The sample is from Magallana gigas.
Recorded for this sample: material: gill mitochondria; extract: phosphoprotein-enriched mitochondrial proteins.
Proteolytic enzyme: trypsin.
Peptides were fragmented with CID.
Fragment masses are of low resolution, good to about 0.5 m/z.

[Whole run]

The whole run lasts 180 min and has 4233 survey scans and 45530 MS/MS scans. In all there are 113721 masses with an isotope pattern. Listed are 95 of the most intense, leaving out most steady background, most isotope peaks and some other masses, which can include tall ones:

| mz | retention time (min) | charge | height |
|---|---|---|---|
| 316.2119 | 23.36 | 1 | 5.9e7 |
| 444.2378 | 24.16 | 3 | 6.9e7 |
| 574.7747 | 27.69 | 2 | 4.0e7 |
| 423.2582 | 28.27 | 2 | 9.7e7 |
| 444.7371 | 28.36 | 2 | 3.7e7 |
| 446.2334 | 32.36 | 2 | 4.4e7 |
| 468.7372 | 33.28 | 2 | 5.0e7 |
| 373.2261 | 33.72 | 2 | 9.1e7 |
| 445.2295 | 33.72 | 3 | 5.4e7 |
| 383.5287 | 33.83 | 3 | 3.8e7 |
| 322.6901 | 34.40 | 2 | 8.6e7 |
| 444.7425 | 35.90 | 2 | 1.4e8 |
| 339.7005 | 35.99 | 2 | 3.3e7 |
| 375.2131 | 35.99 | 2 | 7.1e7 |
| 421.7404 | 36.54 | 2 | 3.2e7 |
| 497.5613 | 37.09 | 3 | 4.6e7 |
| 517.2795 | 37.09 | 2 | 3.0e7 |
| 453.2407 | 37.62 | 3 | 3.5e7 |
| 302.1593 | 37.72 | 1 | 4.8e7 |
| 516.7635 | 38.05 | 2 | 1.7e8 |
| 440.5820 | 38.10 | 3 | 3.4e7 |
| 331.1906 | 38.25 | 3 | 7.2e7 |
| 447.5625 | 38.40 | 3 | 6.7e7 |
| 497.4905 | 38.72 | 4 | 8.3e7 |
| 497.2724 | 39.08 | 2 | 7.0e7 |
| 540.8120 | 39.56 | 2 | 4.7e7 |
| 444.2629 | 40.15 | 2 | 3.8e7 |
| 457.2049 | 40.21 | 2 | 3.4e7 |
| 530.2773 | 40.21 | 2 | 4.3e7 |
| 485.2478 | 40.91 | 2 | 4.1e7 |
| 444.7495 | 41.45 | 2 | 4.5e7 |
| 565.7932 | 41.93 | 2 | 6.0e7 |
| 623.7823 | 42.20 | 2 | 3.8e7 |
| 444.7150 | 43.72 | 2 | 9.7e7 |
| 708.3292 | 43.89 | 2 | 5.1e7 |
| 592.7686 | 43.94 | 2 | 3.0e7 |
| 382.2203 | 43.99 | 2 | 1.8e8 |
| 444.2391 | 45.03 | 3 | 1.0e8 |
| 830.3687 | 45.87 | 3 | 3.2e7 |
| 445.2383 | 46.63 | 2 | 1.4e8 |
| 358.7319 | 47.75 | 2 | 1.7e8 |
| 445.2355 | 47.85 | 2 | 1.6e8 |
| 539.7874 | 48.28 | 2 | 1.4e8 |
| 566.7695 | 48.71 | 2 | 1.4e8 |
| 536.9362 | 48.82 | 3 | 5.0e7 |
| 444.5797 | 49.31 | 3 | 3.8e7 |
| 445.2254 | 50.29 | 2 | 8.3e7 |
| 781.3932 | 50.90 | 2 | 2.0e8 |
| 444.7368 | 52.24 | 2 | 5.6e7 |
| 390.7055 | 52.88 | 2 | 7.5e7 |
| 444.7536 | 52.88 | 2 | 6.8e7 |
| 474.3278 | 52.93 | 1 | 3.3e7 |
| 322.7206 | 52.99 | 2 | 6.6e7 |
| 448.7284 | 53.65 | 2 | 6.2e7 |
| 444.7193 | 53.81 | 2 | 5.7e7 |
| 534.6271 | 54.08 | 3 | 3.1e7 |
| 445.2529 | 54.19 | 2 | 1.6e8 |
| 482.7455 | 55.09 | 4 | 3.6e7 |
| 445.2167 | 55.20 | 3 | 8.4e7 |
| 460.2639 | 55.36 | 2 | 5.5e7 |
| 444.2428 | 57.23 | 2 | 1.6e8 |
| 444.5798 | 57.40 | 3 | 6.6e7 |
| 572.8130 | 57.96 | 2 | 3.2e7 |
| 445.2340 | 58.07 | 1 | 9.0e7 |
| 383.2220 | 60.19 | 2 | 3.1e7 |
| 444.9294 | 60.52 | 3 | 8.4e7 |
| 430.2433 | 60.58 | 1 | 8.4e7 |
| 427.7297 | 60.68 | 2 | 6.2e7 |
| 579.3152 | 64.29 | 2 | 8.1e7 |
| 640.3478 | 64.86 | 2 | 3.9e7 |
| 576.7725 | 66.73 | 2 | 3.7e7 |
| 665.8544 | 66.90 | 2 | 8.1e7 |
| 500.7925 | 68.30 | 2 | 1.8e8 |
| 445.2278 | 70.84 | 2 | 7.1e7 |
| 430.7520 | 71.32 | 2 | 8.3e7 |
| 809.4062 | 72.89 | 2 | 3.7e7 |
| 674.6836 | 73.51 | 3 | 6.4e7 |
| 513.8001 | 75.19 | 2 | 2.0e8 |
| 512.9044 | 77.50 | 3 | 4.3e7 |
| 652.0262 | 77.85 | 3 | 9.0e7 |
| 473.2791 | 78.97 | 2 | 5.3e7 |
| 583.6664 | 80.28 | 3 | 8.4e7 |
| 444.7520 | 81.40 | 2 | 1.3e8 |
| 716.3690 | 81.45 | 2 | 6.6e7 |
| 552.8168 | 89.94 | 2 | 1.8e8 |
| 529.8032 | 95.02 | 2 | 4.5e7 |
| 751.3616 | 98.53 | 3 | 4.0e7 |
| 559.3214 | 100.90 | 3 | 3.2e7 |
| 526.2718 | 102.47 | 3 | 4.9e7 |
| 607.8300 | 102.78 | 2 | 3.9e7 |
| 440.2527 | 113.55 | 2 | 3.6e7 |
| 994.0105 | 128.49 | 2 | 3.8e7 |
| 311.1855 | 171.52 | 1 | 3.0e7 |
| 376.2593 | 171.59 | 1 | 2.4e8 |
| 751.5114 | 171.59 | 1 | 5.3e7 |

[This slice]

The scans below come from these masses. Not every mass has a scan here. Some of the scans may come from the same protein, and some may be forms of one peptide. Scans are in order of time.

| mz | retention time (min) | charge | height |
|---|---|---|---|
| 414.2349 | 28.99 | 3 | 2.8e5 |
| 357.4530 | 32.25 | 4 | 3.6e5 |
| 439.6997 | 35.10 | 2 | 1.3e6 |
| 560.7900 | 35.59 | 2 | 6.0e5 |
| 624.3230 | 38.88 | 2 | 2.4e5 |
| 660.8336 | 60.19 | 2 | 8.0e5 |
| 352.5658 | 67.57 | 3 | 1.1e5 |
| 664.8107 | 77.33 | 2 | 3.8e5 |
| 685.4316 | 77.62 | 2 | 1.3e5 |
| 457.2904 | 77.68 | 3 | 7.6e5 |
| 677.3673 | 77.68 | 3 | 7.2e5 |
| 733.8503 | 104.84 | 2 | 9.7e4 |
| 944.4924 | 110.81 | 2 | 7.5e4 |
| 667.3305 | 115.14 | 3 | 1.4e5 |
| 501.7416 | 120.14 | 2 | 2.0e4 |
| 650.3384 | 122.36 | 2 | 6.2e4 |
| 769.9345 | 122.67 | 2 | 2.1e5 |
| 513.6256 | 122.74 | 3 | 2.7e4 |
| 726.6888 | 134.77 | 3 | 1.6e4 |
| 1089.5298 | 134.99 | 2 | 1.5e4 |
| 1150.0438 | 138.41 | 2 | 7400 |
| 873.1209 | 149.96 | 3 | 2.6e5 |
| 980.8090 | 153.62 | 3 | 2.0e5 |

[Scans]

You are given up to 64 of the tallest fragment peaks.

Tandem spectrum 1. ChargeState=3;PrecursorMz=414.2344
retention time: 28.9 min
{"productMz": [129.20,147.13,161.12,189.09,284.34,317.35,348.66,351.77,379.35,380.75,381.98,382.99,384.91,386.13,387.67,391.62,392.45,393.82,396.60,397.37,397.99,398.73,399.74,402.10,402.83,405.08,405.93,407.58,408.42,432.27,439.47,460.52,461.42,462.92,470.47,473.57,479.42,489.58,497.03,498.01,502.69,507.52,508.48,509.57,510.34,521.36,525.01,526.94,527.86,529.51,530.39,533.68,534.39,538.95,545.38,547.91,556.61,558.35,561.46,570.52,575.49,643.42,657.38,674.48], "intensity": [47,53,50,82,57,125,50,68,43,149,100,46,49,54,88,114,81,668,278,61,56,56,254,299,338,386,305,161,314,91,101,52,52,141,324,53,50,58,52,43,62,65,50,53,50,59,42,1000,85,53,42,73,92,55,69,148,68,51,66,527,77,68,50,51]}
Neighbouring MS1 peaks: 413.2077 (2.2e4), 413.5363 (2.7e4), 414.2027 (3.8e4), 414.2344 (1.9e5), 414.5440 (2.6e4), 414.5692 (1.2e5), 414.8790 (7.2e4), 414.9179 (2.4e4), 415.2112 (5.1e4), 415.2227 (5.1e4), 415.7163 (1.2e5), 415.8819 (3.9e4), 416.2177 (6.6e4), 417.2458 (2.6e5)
Best match: TSLHKELDGIK, 99%
Protein: 2-amino-3-ketobutyrate coenzyme A ligase, mitochondrial (A0A8W8N4Y9, Magallana gigas)
Annotation: y1+ 147.13 | a2+ 161.12 | b2+ 189.09 | y3+ 317.35 | y10+++ 380.75 | y7++ 402.10 | b7++ 405.08 | precursor-H2O+++ 408.42 | y4+ 432.27 | b4+ 439.47 | b8++ 462.92 | y8++ 470.47 | y9++ 526.94 | y5+ 545.38 | b10++ 547.91 | y10++ 570.52 | y6+ 674.48

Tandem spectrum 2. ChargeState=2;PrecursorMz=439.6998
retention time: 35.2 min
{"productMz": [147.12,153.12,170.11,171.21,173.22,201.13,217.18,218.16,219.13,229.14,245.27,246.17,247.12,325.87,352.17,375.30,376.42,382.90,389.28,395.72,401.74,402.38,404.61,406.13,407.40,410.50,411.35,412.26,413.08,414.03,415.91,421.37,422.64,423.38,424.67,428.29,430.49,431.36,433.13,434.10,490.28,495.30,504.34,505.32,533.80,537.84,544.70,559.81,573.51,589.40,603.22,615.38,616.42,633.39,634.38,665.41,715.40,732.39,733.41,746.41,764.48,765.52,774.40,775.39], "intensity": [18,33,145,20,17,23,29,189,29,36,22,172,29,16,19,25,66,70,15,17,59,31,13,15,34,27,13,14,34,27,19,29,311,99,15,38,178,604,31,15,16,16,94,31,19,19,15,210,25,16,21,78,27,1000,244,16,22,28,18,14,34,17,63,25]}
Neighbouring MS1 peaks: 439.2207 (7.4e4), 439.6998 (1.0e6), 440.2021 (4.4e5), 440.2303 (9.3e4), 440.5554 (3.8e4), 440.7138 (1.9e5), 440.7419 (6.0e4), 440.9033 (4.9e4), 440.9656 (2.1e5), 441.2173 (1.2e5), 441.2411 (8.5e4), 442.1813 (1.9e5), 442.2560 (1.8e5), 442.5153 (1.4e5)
Best match: NMEDLEK, 85%
Protein: 2-amino-3-ketobutyrate coenzyme A ligase, mitochondrial (A0A8W8N4Y9, Magallana gigas)
Annotation: a2+ 218.16 | b2-NH3+ 229.14 | b2+ 246.17 | b3+ 375.30 | y6++ 382.90 | precursor-H2O++ 430.49 | y4+ 504.34 | y4+ M+1 505.32 | b5+ 603.22 | y5-H2O+ 615.38 | y5+ 633.39 | y5+ M+1 634.38 | b6-NH3+ 715.40 | b6+ 732.39 | y6+ 764.48 | y6+ M+1 765.52

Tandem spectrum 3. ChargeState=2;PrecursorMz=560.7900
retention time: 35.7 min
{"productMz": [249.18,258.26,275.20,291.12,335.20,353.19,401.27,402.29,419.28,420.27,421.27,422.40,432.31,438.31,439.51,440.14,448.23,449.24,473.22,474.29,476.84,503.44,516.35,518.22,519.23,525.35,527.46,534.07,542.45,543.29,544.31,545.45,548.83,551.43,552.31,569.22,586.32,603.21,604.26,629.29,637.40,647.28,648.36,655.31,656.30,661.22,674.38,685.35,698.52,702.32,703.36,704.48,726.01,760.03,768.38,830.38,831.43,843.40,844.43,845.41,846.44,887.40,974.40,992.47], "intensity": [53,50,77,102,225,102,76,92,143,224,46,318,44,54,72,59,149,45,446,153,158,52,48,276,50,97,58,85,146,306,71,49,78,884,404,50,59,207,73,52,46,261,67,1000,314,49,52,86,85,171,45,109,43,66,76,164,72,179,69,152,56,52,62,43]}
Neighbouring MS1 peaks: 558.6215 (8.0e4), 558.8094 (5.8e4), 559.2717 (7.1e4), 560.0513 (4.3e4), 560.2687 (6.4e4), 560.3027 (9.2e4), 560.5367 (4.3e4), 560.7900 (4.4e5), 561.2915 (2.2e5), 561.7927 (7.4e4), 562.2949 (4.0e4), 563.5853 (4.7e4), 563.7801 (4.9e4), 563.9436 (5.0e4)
Best match: (pyro)-QGPSIHVQGSK, 99%
Protein: 2-amino-3-ketobutyrate coenzyme A ligase, mitochondrial (A0A8W8N4Y9, Magallana gigas)
Annotation: b3-NH3+ 249.18 | y3+ 291.12 | b4-H2O+ 335.20 | b4+ 353.19 | y4-H2O+ 401.27 | y4+ 419.28 | b5-H2O+ 448.23 | y9++ 476.84 | y5+ 518.22 | y5+ M+1 519.23 | precursor-H2O++ 551.43 | b6-NH3+ 586.32 | b6+ 603.21 | b6+ M+1 604.26 | y6-H2O+ 637.40 | y6+ 655.31 | y6+ M+1 656.30 | b7-NH3+ 685.35 | b7+ 702.32 | b7+ M+1 703.36 | y7+ 768.38 | b8+ 830.38 | b8+ M+1 831.43 | b9+ 887.40 | b10+ 974.40 | y10-NH3+ 992.47

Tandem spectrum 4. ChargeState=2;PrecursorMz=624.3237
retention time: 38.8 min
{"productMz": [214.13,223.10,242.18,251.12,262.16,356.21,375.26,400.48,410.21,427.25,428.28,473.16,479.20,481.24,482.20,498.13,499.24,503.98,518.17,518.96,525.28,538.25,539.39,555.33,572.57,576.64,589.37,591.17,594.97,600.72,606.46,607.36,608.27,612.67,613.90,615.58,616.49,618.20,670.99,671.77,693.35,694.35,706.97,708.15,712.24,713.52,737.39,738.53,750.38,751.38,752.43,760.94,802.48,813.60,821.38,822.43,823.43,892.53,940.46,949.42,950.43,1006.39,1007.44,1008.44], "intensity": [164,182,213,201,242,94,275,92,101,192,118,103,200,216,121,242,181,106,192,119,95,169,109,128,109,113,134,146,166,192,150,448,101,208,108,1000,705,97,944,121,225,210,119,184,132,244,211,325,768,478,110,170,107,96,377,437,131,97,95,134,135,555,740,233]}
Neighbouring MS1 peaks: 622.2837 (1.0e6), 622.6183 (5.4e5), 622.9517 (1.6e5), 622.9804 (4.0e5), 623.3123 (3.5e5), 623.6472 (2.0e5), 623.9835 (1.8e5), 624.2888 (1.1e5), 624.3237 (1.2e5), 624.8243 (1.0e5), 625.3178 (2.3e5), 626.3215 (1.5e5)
Best match: (cam)-ALGGAAGGYTAGPK, 45%
Protein: 2-amino-3-ketobutyrate coenzyme A ligase, mitochondrial (A0A8W8N4Y9, Magallana gigas), if the peptide is right
Annotation: a2+ 214.13 | b2+ 242.18 | b4+ 356.21 | b5+ 427.25 | y5+ 473.16 | b6+ 498.13 | y12++ 503.98 | b7+ 555.33 | precursor-H2O++ 615.58 | y7+ 693.35 | y8+ 750.38 | y8+ M+1 751.38 | y9+ 821.38 | y10+ 892.53 | y11+ 949.42 | y12+ 1006.39

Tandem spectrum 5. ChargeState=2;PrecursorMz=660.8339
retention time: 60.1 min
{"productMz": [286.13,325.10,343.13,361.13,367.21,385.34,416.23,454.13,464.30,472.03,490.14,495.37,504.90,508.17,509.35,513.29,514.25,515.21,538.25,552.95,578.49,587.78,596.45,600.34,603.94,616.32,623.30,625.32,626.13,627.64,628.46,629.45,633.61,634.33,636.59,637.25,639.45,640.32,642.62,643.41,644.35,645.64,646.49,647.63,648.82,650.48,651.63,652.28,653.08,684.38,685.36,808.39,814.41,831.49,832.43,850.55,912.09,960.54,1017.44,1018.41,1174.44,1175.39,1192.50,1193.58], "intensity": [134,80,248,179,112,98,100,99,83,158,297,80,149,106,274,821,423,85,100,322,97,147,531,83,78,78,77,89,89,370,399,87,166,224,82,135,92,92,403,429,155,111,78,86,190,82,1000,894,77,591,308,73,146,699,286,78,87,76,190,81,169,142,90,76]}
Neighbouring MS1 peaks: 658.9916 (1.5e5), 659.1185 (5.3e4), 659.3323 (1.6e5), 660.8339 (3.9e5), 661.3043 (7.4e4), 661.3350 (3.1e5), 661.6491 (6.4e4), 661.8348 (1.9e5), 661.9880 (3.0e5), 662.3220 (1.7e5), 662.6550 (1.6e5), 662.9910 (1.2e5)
Best match: (ac)-SSSGEFGNPLRK, 99%
Protein: Ras-related protein Rab-6A (A0A8W8J054, Magallana gigas)
Annotation: y2-NH3+ or b3-H2O+ 286.13 | b4-H2O+ 343.13 | b4+ 361.13 | y3+ 416.23 | b5+ 490.14 | y4-H2O+ 495.37 | y9++ 509.35 | y4+ 513.29 | y10++ 552.95 | y11++ 596.45 | b6+ 637.25 | precursor-H2O++ 651.63 | y6+ 684.38 | y6+ M+1 685.36 | b8+ 808.39 | y7-NH3+ 814.41 | y7+ 831.49 | y7+ M+1 832.43 | y8+ 960.54 | y9+ 1017.44 | b11+ 1174.44 | b11+ M+1 1175.39

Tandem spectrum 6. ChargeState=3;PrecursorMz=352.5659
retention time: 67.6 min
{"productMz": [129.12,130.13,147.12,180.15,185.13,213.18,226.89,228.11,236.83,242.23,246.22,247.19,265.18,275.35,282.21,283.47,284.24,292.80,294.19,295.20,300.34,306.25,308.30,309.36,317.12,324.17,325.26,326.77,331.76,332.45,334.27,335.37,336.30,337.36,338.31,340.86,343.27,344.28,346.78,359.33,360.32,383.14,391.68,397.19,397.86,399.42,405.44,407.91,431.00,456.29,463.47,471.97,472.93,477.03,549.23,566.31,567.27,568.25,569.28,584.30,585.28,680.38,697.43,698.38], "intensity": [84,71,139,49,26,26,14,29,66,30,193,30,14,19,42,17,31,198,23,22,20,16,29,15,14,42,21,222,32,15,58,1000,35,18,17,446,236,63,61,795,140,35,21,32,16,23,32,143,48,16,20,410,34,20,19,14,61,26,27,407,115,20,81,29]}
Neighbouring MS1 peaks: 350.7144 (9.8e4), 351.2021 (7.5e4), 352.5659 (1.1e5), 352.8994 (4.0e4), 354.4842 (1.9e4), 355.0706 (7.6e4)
Best match: LKINDIIVK, 99%
Protein: Disks large-like protein 1 (A0A8W8IR75, Magallana gigas)
Annotation: y1-H2O+ 129.12 | y1+ 147.12 | y4++ 236.83 | b2+ 242.23 | y2+ 246.22 | b5++ 292.80 | y5++ 294.19 | y3+ 359.33 | y3+ M+1 360.32 | y7++ 407.91 | y8++ 471.97 | b5+ 584.30 | b5+ M+1 585.28 | b6+ 697.43 | b6+ M+1 698.38

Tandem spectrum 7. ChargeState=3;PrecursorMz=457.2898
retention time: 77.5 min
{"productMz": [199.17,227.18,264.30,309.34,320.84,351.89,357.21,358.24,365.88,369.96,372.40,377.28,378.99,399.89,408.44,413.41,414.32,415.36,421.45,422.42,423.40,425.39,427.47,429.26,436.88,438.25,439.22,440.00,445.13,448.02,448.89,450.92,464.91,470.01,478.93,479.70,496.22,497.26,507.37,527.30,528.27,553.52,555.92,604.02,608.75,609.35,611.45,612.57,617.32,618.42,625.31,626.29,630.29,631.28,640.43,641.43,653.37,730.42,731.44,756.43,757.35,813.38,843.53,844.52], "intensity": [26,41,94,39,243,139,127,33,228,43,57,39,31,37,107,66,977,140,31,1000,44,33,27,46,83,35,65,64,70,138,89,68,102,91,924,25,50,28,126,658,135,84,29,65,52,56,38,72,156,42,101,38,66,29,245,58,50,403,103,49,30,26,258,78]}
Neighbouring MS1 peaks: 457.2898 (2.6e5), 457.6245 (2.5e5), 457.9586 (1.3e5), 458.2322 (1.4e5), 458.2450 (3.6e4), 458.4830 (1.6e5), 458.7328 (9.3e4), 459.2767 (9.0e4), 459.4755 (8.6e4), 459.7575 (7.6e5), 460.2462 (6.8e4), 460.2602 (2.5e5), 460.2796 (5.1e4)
Best match: YTRPVIILGPLK, 99%
Protein: Disks large-like protein 1 (A0A8W8IR75, Magallana gigas)
Annotation: y5++ 264.30 | y6++ 320.84 | y3+ 357.21 | y3+ M+1 358.24 | b6++ 365.88 | y7++ 377.28 | y4+ 414.32 | y4+ M+1 415.36 | b7++ 422.42 | b8-H2O++ 470.01 | b8++ 478.93 | b9++ 507.37 | y5+ 527.30 | y5+ M+1 528.27 | y10++ 553.52 | b10++ 555.92 | b5+ 617.32 | b5+ M+1 618.42 | y6+ 640.43 | y6+ M+1 641.43 | b6+ 730.42 | b6+ M+1 731.44 | b7+ 843.53 | b7+ M+1 844.52

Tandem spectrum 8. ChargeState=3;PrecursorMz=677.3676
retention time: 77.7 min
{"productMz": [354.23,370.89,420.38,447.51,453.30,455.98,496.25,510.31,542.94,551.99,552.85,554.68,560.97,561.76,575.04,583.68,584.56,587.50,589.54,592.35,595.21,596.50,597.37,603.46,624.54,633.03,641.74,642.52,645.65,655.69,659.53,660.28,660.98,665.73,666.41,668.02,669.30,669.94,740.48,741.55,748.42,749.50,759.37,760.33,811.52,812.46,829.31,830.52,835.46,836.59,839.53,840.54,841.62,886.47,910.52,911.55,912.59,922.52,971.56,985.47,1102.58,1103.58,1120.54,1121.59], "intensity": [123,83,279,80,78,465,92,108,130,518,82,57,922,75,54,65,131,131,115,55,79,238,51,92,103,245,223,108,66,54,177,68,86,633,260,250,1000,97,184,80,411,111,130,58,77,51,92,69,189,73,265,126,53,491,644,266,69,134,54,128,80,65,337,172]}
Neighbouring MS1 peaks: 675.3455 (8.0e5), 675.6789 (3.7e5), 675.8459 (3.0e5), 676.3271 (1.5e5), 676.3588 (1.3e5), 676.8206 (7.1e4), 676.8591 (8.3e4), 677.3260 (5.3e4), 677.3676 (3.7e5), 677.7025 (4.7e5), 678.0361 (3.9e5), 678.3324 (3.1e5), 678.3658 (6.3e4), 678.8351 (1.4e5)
Best match: KVENVAVVAPTSSPDTFIR, 90%
Protein: Disks large-like protein 1 (A0A8W8IR75, Magallana gigas)
Annotation: b7++ 370.89 | b8++ 420.38 | b4-H2O+ 453.30 | b9++ 455.98 | y10-H2O++ 551.99 | y10++ 560.97 | y11-H2O++ 587.50 | b12-H2O++ 589.54 | y11++ 596.50 | b13-H2O++ 633.03 | b13++ 641.74 | b7+ 740.48 | b7+ M+1 741.55 | y6+ 748.42 | y6+ M+1 749.50 | a8+ 811.52 | y7+ 835.46 | y7+ M+1 836.59 | b8+ 839.53 | b8+ M+1 840.54 | b9+ 910.52 | b9+ M+1 911.55 | y8+ 922.52 | y10-H2O+ 1102.58 | y10+ 1120.54 | y10+ M+1 1121.59

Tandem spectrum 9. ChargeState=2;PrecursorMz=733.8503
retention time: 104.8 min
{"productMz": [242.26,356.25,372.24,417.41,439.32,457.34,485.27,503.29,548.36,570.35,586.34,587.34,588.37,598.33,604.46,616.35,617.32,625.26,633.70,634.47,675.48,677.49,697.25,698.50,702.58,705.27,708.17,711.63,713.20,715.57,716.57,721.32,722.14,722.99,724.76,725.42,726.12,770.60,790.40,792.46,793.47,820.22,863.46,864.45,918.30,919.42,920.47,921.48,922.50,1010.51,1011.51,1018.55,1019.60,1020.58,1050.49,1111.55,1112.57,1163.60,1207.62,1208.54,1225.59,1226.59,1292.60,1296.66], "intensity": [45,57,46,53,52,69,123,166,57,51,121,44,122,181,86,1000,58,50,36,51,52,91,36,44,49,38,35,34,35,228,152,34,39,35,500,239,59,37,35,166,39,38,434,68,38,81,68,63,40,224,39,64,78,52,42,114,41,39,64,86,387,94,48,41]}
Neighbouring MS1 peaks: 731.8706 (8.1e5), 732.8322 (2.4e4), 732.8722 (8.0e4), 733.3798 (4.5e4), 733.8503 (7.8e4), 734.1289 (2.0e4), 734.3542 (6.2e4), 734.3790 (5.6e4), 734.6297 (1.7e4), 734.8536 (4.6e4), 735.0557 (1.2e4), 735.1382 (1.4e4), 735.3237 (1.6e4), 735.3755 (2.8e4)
Best match: (cam)-LANTFADEMLER, 85%
Protein: 2-amino-3-ketobutyrate coenzyme A ligase, mitochondrial (A0A8W8N4Y9, Magallana gigas)
Annotation: b2+ 242.26 | b3+ 356.25 | y3+ 417.41 | b4-H2O+ 439.32 | b4+ 457.34 | y4+ 548.36 | b5-H2O+ 586.34 | b5+ 604.46 | b6+ 675.48 | y5+ 677.49 | precursor-H2O++ 724.76 | b7+ 790.40 | y6+ 792.46 | y6+ M+1 793.47 | y7+ 863.46 | y7+ M+1 864.45 | b8+ 919.42 | y8+ 1010.51 | y8+ M+1 1011.51 | b9+ 1050.49 | y9+ 1111.55 | y9+ M+1 1112.57 | b10+ 1163.60 | y10-H2O+ 1207.62 | y10-NH3+ 1208.54 | y10+ 1225.59 | y10+ M+1 1226.59 | b11+ 1292.60 | y11+ 1296.66

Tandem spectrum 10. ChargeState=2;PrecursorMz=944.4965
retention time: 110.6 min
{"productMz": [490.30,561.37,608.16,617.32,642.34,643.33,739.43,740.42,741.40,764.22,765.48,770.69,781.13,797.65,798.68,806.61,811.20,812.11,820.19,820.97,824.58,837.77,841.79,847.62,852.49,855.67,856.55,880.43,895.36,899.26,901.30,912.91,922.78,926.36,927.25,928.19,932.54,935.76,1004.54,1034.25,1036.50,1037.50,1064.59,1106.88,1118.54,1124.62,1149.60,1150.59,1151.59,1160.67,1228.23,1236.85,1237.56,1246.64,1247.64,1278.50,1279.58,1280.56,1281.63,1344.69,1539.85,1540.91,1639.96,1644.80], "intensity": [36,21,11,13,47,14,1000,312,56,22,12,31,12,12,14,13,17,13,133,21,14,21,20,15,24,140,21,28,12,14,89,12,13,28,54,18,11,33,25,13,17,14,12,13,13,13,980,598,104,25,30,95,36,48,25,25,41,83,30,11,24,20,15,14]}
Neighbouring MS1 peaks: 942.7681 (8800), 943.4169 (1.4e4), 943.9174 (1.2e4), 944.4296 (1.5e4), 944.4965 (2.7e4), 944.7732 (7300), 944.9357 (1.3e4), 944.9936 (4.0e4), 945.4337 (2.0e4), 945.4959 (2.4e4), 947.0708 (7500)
Best match: SRPYLFSNALPPPVVAC(cam), 99%
Protein: 2-amino-3-ketobutyrate coenzyme A ligase, mitochondrial (A0A8W8N4Y9, Magallana gigas)
Annotation: y6+ 642.34 | y6+ M+1 643.33 | y7+ 739.43 | y7+ M+1 740.42 | b6+ 764.22 | b15++ 820.19 | y8+ 852.49 | b16++ 855.67 | y16++ 901.30 | b10+ 1149.60 | b10+ M+1 1150.59 | b11+ 1246.64 | b11+ M+1 1247.64 | b14+ 1539.85 | b14+ M+1 1540.91

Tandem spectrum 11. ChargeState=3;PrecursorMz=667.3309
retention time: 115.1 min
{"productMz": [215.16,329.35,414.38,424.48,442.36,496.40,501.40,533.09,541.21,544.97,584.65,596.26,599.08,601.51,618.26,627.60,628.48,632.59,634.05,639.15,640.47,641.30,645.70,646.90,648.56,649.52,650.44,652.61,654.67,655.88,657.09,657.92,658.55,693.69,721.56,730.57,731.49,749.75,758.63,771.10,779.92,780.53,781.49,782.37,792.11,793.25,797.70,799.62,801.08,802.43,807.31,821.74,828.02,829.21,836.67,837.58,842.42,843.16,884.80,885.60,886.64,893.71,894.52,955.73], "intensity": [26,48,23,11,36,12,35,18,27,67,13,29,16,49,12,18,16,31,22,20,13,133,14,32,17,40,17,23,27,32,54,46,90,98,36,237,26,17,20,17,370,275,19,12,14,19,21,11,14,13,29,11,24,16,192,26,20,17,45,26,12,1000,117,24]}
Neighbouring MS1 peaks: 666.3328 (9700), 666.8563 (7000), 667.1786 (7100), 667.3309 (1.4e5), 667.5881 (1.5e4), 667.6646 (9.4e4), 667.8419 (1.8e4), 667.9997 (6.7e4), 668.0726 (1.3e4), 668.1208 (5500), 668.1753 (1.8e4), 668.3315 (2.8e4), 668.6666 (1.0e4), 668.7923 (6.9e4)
Best match: TLNIVEELSNDHSEIMR, 90%
Protein: Dynamin N-terminal domain-containing protein (A0A8W8K206, Magallana gigas)
Annotation: b2+ 215.16 | b3+ 329.35 | b4+ 442.36 | y8++ 501.40 | b5+ 541.21 | y9++ 544.97 | y10++ 601.51 | y12++ 730.57 | y13++ 779.92 | y14++ 836.67 | y15++ 893.71

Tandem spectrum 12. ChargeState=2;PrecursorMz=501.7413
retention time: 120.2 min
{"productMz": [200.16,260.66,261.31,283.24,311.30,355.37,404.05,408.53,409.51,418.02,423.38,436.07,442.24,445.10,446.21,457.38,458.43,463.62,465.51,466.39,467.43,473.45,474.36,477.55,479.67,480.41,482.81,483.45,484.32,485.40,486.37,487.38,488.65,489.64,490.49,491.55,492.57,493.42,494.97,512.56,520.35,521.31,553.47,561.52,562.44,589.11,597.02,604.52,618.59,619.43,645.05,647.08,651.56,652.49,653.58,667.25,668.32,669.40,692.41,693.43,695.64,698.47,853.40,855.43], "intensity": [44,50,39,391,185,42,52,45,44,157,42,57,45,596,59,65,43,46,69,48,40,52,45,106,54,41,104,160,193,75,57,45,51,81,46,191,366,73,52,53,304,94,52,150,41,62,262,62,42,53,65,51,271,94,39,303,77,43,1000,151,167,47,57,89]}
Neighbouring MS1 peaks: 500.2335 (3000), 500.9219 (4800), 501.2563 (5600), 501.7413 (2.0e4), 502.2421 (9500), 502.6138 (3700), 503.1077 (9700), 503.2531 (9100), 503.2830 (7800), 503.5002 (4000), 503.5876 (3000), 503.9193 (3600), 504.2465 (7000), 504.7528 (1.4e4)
Best match: FYMDWLK, 90%
Protein: V-type proton ATPase subunit H (A0A8W8NIE3, Magallana gigas)
Annotation: a2+ 283.24 | b2+ 311.30 | b3+ 442.24 | precursor-H2O++ 492.57 | y4+ 561.52 | y4+ M+1 562.44 | y5+ 692.41 | y5+ M+1 693.43 | y6+ 855.43

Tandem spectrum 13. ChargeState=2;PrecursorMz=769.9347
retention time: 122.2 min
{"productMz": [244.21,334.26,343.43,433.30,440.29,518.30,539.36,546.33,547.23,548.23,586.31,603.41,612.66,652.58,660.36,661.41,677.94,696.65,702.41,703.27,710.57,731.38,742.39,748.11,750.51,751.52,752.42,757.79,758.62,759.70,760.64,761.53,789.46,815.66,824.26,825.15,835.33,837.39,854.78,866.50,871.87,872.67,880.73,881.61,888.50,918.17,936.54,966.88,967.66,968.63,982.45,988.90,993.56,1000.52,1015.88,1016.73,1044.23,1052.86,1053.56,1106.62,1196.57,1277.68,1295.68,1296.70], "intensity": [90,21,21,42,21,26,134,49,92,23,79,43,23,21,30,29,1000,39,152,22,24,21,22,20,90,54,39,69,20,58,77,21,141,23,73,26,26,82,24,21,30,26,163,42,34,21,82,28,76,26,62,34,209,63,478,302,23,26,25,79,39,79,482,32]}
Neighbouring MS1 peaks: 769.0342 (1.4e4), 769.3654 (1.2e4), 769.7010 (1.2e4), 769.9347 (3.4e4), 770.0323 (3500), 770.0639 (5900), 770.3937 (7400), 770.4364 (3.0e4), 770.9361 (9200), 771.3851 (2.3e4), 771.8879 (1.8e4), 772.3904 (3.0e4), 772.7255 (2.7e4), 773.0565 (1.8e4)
Best match: GIYVIGFSYPVVPK, 99%
Protein: 2-amino-3-ketobutyrate coenzyme A ligase, mitochondrial (A0A8W8N4Y9, Magallana gigas)
Annotation: y2+ 244.21 | b3+ 334.26 | b4+ 433.30 | a5+ 518.30 | y5+ 539.36 | b5+ 546.33 | y6+ 702.41 | y6+ M+1 703.27 | b7+ 750.51 | b7+ M+1 751.52 | y7+ 789.46 | b8+ 837.39 | y8+ 936.54 | b9-H2O+ 982.45 | y9+ 993.56 | b9+ 1000.52 | y10+ 1106.62 | b11+ 1196.57 | b12-H2O+ 1277.68 | b12+ 1295.68 | b12+ M+1 1296.70

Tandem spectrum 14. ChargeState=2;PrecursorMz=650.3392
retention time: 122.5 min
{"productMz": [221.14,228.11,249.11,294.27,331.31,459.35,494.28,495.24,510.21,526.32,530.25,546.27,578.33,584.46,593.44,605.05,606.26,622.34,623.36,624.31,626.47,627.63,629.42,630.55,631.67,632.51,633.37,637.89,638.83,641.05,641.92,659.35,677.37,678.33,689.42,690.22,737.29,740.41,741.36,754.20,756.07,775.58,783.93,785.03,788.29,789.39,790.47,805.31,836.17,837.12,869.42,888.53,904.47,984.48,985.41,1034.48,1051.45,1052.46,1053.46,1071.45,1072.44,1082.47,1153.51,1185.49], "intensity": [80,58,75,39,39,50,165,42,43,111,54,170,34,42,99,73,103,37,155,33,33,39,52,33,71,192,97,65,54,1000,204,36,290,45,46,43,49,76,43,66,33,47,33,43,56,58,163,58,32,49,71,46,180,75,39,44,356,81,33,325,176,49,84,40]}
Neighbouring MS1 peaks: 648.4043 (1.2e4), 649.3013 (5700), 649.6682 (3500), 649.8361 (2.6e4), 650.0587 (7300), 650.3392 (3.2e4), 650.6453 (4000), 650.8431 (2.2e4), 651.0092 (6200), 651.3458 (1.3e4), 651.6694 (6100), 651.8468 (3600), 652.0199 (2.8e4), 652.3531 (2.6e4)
Best match: TFFNLMSQIAK, 99%
Protein: V-type proton ATPase subunit H (A0A8W8NIE3, Magallana gigas)
Annotation: a2+ 221.14 | b2+ 249.11 | y3+ 331.31 | y4+ 459.35 | b4+ 510.21 | y9++ 526.32 | y5+ 546.27 | b5-NH3+ 606.26 | b5+ 623.36 | b5+ M+1 624.31 | precursor-H2O++ 641.05 | y6-H2O+ 659.35 | y6+ 677.37 | y6+ M+1 678.33 | b6-NH3+ 737.29 | b6+ 754.20 | y7+ 790.47 | y8+ 904.47 | y9-NH3+ 1034.48 | y9+ 1051.45 | y9+ M+1 1052.46 | b9+ 1082.47 | b10+ 1153.51

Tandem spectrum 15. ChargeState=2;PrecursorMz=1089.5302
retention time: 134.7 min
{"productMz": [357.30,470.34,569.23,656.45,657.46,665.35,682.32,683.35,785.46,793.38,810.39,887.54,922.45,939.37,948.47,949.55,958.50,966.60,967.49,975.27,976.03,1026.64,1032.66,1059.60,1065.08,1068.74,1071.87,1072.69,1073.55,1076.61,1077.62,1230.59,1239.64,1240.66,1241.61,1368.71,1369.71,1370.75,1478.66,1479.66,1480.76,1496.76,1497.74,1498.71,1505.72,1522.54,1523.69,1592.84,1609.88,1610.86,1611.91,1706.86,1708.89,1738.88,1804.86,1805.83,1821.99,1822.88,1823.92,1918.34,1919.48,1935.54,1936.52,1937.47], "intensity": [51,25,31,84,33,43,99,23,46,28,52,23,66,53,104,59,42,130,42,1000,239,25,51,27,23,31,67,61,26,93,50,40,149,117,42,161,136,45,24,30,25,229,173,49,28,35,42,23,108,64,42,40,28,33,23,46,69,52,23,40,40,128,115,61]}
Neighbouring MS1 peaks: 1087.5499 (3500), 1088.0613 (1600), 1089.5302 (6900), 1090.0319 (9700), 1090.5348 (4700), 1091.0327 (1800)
Best match: NDPNQLQEYQYEWLLPK, 99%
Protein: Lipoxygenase domain-containing protein (A0A8W8JEP5, Magallana gigas)
Annotation: y3+ 357.30 | y4+ 470.34 | b5+ 569.23 | y5+ 656.45 | y5+ M+1 657.46 | b6-NH3+ 665.35 | b6+ 682.32 | b6+ M+1 683.35 | y6+ 785.46 | b7-NH3+ 793.38 | b7+ 810.39 | b8-NH3+ 922.45 | b8+ 939.37 | y7+ 948.47 | y7+ M+1 949.55 | y15++ 975.27 | y16++ 1032.66 | y8-NH3+ 1059.60 | y8+ 1076.61 | y8+ M+1 1077.62 | b10+ 1230.59 | y9+ 1239.64 | y9+ M+1 1240.66 | y10+ 1368.71 | y10+ M+1 1369.71 | y11-H2O+ 1478.66 | y11-NH3+ 1479.66 | y11-NH3+ M+1 1480.76 | y11+ 1496.76 | y11+ M+1 1497.74 | b12-NH3+ 1505.72 | b12+ 1522.54 | y12-NH3+ 1592.84 | y12+ 1609.88 | y12+ M+1 1610.86 | b14-NH3+ 1804.86

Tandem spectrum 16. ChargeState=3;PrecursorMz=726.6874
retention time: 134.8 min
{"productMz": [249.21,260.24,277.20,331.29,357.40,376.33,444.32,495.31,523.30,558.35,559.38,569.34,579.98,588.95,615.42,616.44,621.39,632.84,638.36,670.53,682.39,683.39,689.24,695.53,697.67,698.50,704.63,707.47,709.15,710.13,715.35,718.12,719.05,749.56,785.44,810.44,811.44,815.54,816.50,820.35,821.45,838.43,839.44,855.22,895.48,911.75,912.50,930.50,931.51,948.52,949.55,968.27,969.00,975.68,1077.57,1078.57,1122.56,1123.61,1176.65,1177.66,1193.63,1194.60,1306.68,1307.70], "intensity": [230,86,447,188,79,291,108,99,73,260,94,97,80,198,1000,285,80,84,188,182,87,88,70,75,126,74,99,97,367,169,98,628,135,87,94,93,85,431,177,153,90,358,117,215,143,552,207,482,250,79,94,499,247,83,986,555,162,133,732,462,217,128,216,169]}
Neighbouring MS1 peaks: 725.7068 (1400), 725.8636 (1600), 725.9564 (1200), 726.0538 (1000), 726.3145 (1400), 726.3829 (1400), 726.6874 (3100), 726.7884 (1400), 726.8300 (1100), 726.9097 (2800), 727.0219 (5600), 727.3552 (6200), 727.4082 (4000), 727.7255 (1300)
Same neutral mass as scan 15, at another charge and at about the same time. The peaks in common include that scan's b5+, b6+, b7+, y3+, y6+ and y7+.
Best match: NDPNQLQEYQYEWLLPK, 90%
Protein: Lipoxygenase domain-containing protein (A0A8W8JEP5, Magallana gigas)
Annotation: y3+ 357.40 | b5+ 569.34 | y5-H2O+ 638.36 | b6+ 682.39 | b11++ 697.67 | y6+ 785.44 | b7+ 810.44 | b13++ 855.22 | b14++ 911.75 | y7+ 948.52 | b15++ 968.27

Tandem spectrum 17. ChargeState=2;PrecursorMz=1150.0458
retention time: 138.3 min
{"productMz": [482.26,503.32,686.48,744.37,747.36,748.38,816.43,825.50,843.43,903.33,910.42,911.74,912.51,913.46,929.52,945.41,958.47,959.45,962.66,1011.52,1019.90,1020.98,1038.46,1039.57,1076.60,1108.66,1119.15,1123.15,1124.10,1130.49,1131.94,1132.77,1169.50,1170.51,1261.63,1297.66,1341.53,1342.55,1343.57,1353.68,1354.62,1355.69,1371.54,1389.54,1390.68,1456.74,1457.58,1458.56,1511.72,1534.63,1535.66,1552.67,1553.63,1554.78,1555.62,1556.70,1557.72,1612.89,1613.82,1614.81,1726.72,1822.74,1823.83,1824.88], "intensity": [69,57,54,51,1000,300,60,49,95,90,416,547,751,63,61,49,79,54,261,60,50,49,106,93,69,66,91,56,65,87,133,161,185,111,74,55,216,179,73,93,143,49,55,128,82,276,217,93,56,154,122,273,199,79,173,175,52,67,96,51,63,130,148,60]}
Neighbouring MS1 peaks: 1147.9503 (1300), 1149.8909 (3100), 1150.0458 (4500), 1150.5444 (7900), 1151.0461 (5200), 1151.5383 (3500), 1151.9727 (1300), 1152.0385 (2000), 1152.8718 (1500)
Best match: FIDTPGLVDGDMQYPFDVNR, 90%
Protein: Dynamin N-terminal domain-containing protein (A0A8W8K206, Magallana gigas)
Annotation: y4+ 503.32 | b7+ 744.37 | y6+ 747.36 | y6+ M+1 748.38 | b8-H2O+ 825.50 | b8+ 843.43 | y7+ 910.42 | y16++ 911.74 | b9+ 958.47 | b9+ M+1 959.45 | y17++ 962.66 | y18++ 1019.90 | y8+ 1038.46 | y19++ 1076.60 | b11+ 1130.49 | y9+ 1169.50 | y9+ M+1 1170.51 | b12+ 1261.63 | y11+ 1341.53 | y11+ M+1 1342.55 | b13-H2O+ 1371.54 | b13+ 1389.54 | b13+ M+1 1390.68 | y12+ 1456.74 | y12+ M+1 1457.58 | b14-H2O+ 1534.63 | b14+ 1552.67 | b14+ M+1 1553.63 | y13+ 1555.62 | y13+ M+1 1556.70 | y16+ 1822.74 | y16+ M+1 1823.83

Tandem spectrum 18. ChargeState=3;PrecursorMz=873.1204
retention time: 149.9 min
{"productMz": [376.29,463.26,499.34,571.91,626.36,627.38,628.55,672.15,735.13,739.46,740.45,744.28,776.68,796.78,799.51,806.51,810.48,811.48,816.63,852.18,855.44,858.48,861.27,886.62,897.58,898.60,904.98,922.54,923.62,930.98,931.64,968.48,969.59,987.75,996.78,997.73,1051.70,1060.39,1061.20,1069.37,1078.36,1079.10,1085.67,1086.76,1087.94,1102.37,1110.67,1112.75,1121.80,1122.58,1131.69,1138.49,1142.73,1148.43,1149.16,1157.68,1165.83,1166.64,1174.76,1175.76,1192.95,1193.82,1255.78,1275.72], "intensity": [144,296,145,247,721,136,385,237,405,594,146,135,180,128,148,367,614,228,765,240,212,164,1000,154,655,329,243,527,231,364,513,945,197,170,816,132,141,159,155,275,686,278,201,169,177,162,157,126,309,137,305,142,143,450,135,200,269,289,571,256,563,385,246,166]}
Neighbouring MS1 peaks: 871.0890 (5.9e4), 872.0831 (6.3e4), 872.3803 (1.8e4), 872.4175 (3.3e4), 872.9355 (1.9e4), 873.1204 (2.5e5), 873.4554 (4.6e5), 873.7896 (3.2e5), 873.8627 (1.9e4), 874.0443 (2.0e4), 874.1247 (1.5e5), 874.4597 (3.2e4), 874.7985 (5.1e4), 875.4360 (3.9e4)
Best match: no peptide assigned

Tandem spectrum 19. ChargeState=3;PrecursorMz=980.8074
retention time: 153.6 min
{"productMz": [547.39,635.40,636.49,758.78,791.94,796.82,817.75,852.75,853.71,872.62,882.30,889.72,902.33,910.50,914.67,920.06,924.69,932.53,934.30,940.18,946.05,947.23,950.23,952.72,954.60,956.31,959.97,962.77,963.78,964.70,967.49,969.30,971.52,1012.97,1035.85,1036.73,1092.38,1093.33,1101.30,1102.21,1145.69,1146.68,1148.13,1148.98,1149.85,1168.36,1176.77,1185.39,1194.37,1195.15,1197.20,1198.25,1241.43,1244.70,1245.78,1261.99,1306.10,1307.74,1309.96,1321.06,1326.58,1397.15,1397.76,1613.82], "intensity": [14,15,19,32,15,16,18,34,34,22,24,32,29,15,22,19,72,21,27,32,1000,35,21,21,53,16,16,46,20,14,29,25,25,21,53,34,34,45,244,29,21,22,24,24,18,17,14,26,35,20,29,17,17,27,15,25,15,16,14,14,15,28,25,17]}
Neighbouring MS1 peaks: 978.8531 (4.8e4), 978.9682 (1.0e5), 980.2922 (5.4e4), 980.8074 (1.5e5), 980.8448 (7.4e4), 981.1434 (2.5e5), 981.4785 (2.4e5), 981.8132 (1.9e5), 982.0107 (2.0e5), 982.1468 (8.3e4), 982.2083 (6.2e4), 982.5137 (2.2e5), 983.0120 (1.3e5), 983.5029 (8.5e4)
Best match: not identified

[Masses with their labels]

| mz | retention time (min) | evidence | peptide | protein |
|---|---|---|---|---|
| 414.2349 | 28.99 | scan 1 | TSLHKELDGIK | 2-amino-3-ketobutyrate coenzyme A ligase, mitochondrial (A0A8W8N4Y9) |
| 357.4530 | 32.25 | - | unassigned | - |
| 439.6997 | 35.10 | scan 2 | NMEDLEK | 2-amino-3-ketobutyrate coenzyme A ligase, mitochondrial (A0A8W8N4Y9) |
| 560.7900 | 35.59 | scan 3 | (pyro)-QGPSIHVQGSK | 2-amino-3-ketobutyrate coenzyme A ligase, mitochondrial (A0A8W8N4Y9) |
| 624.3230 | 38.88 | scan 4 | (cam)-ALGGAAGGYTAGPK (only a guess) | 2-amino-3-ketobutyrate coenzyme A ligase, mitochondrial (A0A8W8N4Y9), if the peptide is right |
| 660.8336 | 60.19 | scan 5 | (ac)-SSSGEFGNPLRK | Ras-related protein Rab-6A (A0A8W8J054) |
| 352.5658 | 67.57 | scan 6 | LKINDIIVK | Disks large-like protein 1 (A0A8W8IR75) |
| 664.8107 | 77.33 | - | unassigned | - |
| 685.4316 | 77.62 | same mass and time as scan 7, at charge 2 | YTRPVIILGPLK | Disks large-like protein 1 (A0A8W8IR75) |
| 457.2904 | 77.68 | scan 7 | YTRPVIILGPLK | Disks large-like protein 1 (A0A8W8IR75) |
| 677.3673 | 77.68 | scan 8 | KVENVAVVAPTSSPDTFIR | Disks large-like protein 1 (A0A8W8IR75) |
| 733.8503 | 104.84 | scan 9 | (cam)-LANTFADEMLER | 2-amino-3-ketobutyrate coenzyme A ligase, mitochondrial (A0A8W8N4Y9) |
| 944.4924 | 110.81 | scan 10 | SRPYLFSNALPPPVVAC(cam) | 2-amino-3-ketobutyrate coenzyme A ligase, mitochondrial (A0A8W8N4Y9) |
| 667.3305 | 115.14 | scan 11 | TLNIVEELSNDHSEIMR | Dynamin N-terminal domain-containing protein (A0A8W8K206) |
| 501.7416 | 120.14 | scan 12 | FYMDWLK | V-type proton ATPase subunit H (A0A8W8NIE3) |
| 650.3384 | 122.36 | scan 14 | TFFNLMSQIAK | V-type proton ATPase subunit H (A0A8W8NIE3) |
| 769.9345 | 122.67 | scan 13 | GIYVIGFSYPVVPK | 2-amino-3-ketobutyrate coenzyme A ligase, mitochondrial (A0A8W8N4Y9) |
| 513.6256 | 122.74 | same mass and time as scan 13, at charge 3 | GIYVIGFSYPVVPK | 2-amino-3-ketobutyrate coenzyme A ligase, mitochondrial (A0A8W8N4Y9) |
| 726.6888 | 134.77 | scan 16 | NDPNQLQEYQYEWLLPK | Lipoxygenase domain-containing protein (A0A8W8JEP5) |
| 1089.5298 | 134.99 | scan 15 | NDPNQLQEYQYEWLLPK | Lipoxygenase domain-containing protein (A0A8W8JEP5) |
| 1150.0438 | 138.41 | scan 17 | FIDTPGLVDGDMQYPFDVNR | Dynamin N-terminal domain-containing protein (A0A8W8K206) |
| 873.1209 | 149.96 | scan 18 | unassigned | - |
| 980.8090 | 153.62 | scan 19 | unassigned | - |

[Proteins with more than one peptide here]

- Scans 1, 2, 3, 9, 10 and 13: 6 peptides of 2-amino-3-ketobutyrate coenzyme A ligase, mitochondrial (A0A8W8N4Y9, Magallana gigas). These scans cover residues 30-40, 55-65, 181-187, 290-306 and 360-385 of its 421 residues. Scan 4 may belong here too.
- Scans 6, 7 and 8: 3 peptides of Disks large-like protein 1 (A0A8W8IR75, Magallana gigas). These scans cover residues 204-212, 358-376 and 700-711 of its 891 residues.
- Scans 11 and 17: 2 peptides of Dynamin N-terminal domain-containing protein (A0A8W8K206, Magallana gigas). These scans cover residues 148-167 and 194-210 of its 448 residues.
- Scans 12 and 14: 2 peptides of V-type proton ATPase subunit H (A0A8W8NIE3, Magallana gigas). These scans cover residues 90-100 and 177-183 of its 484 residues.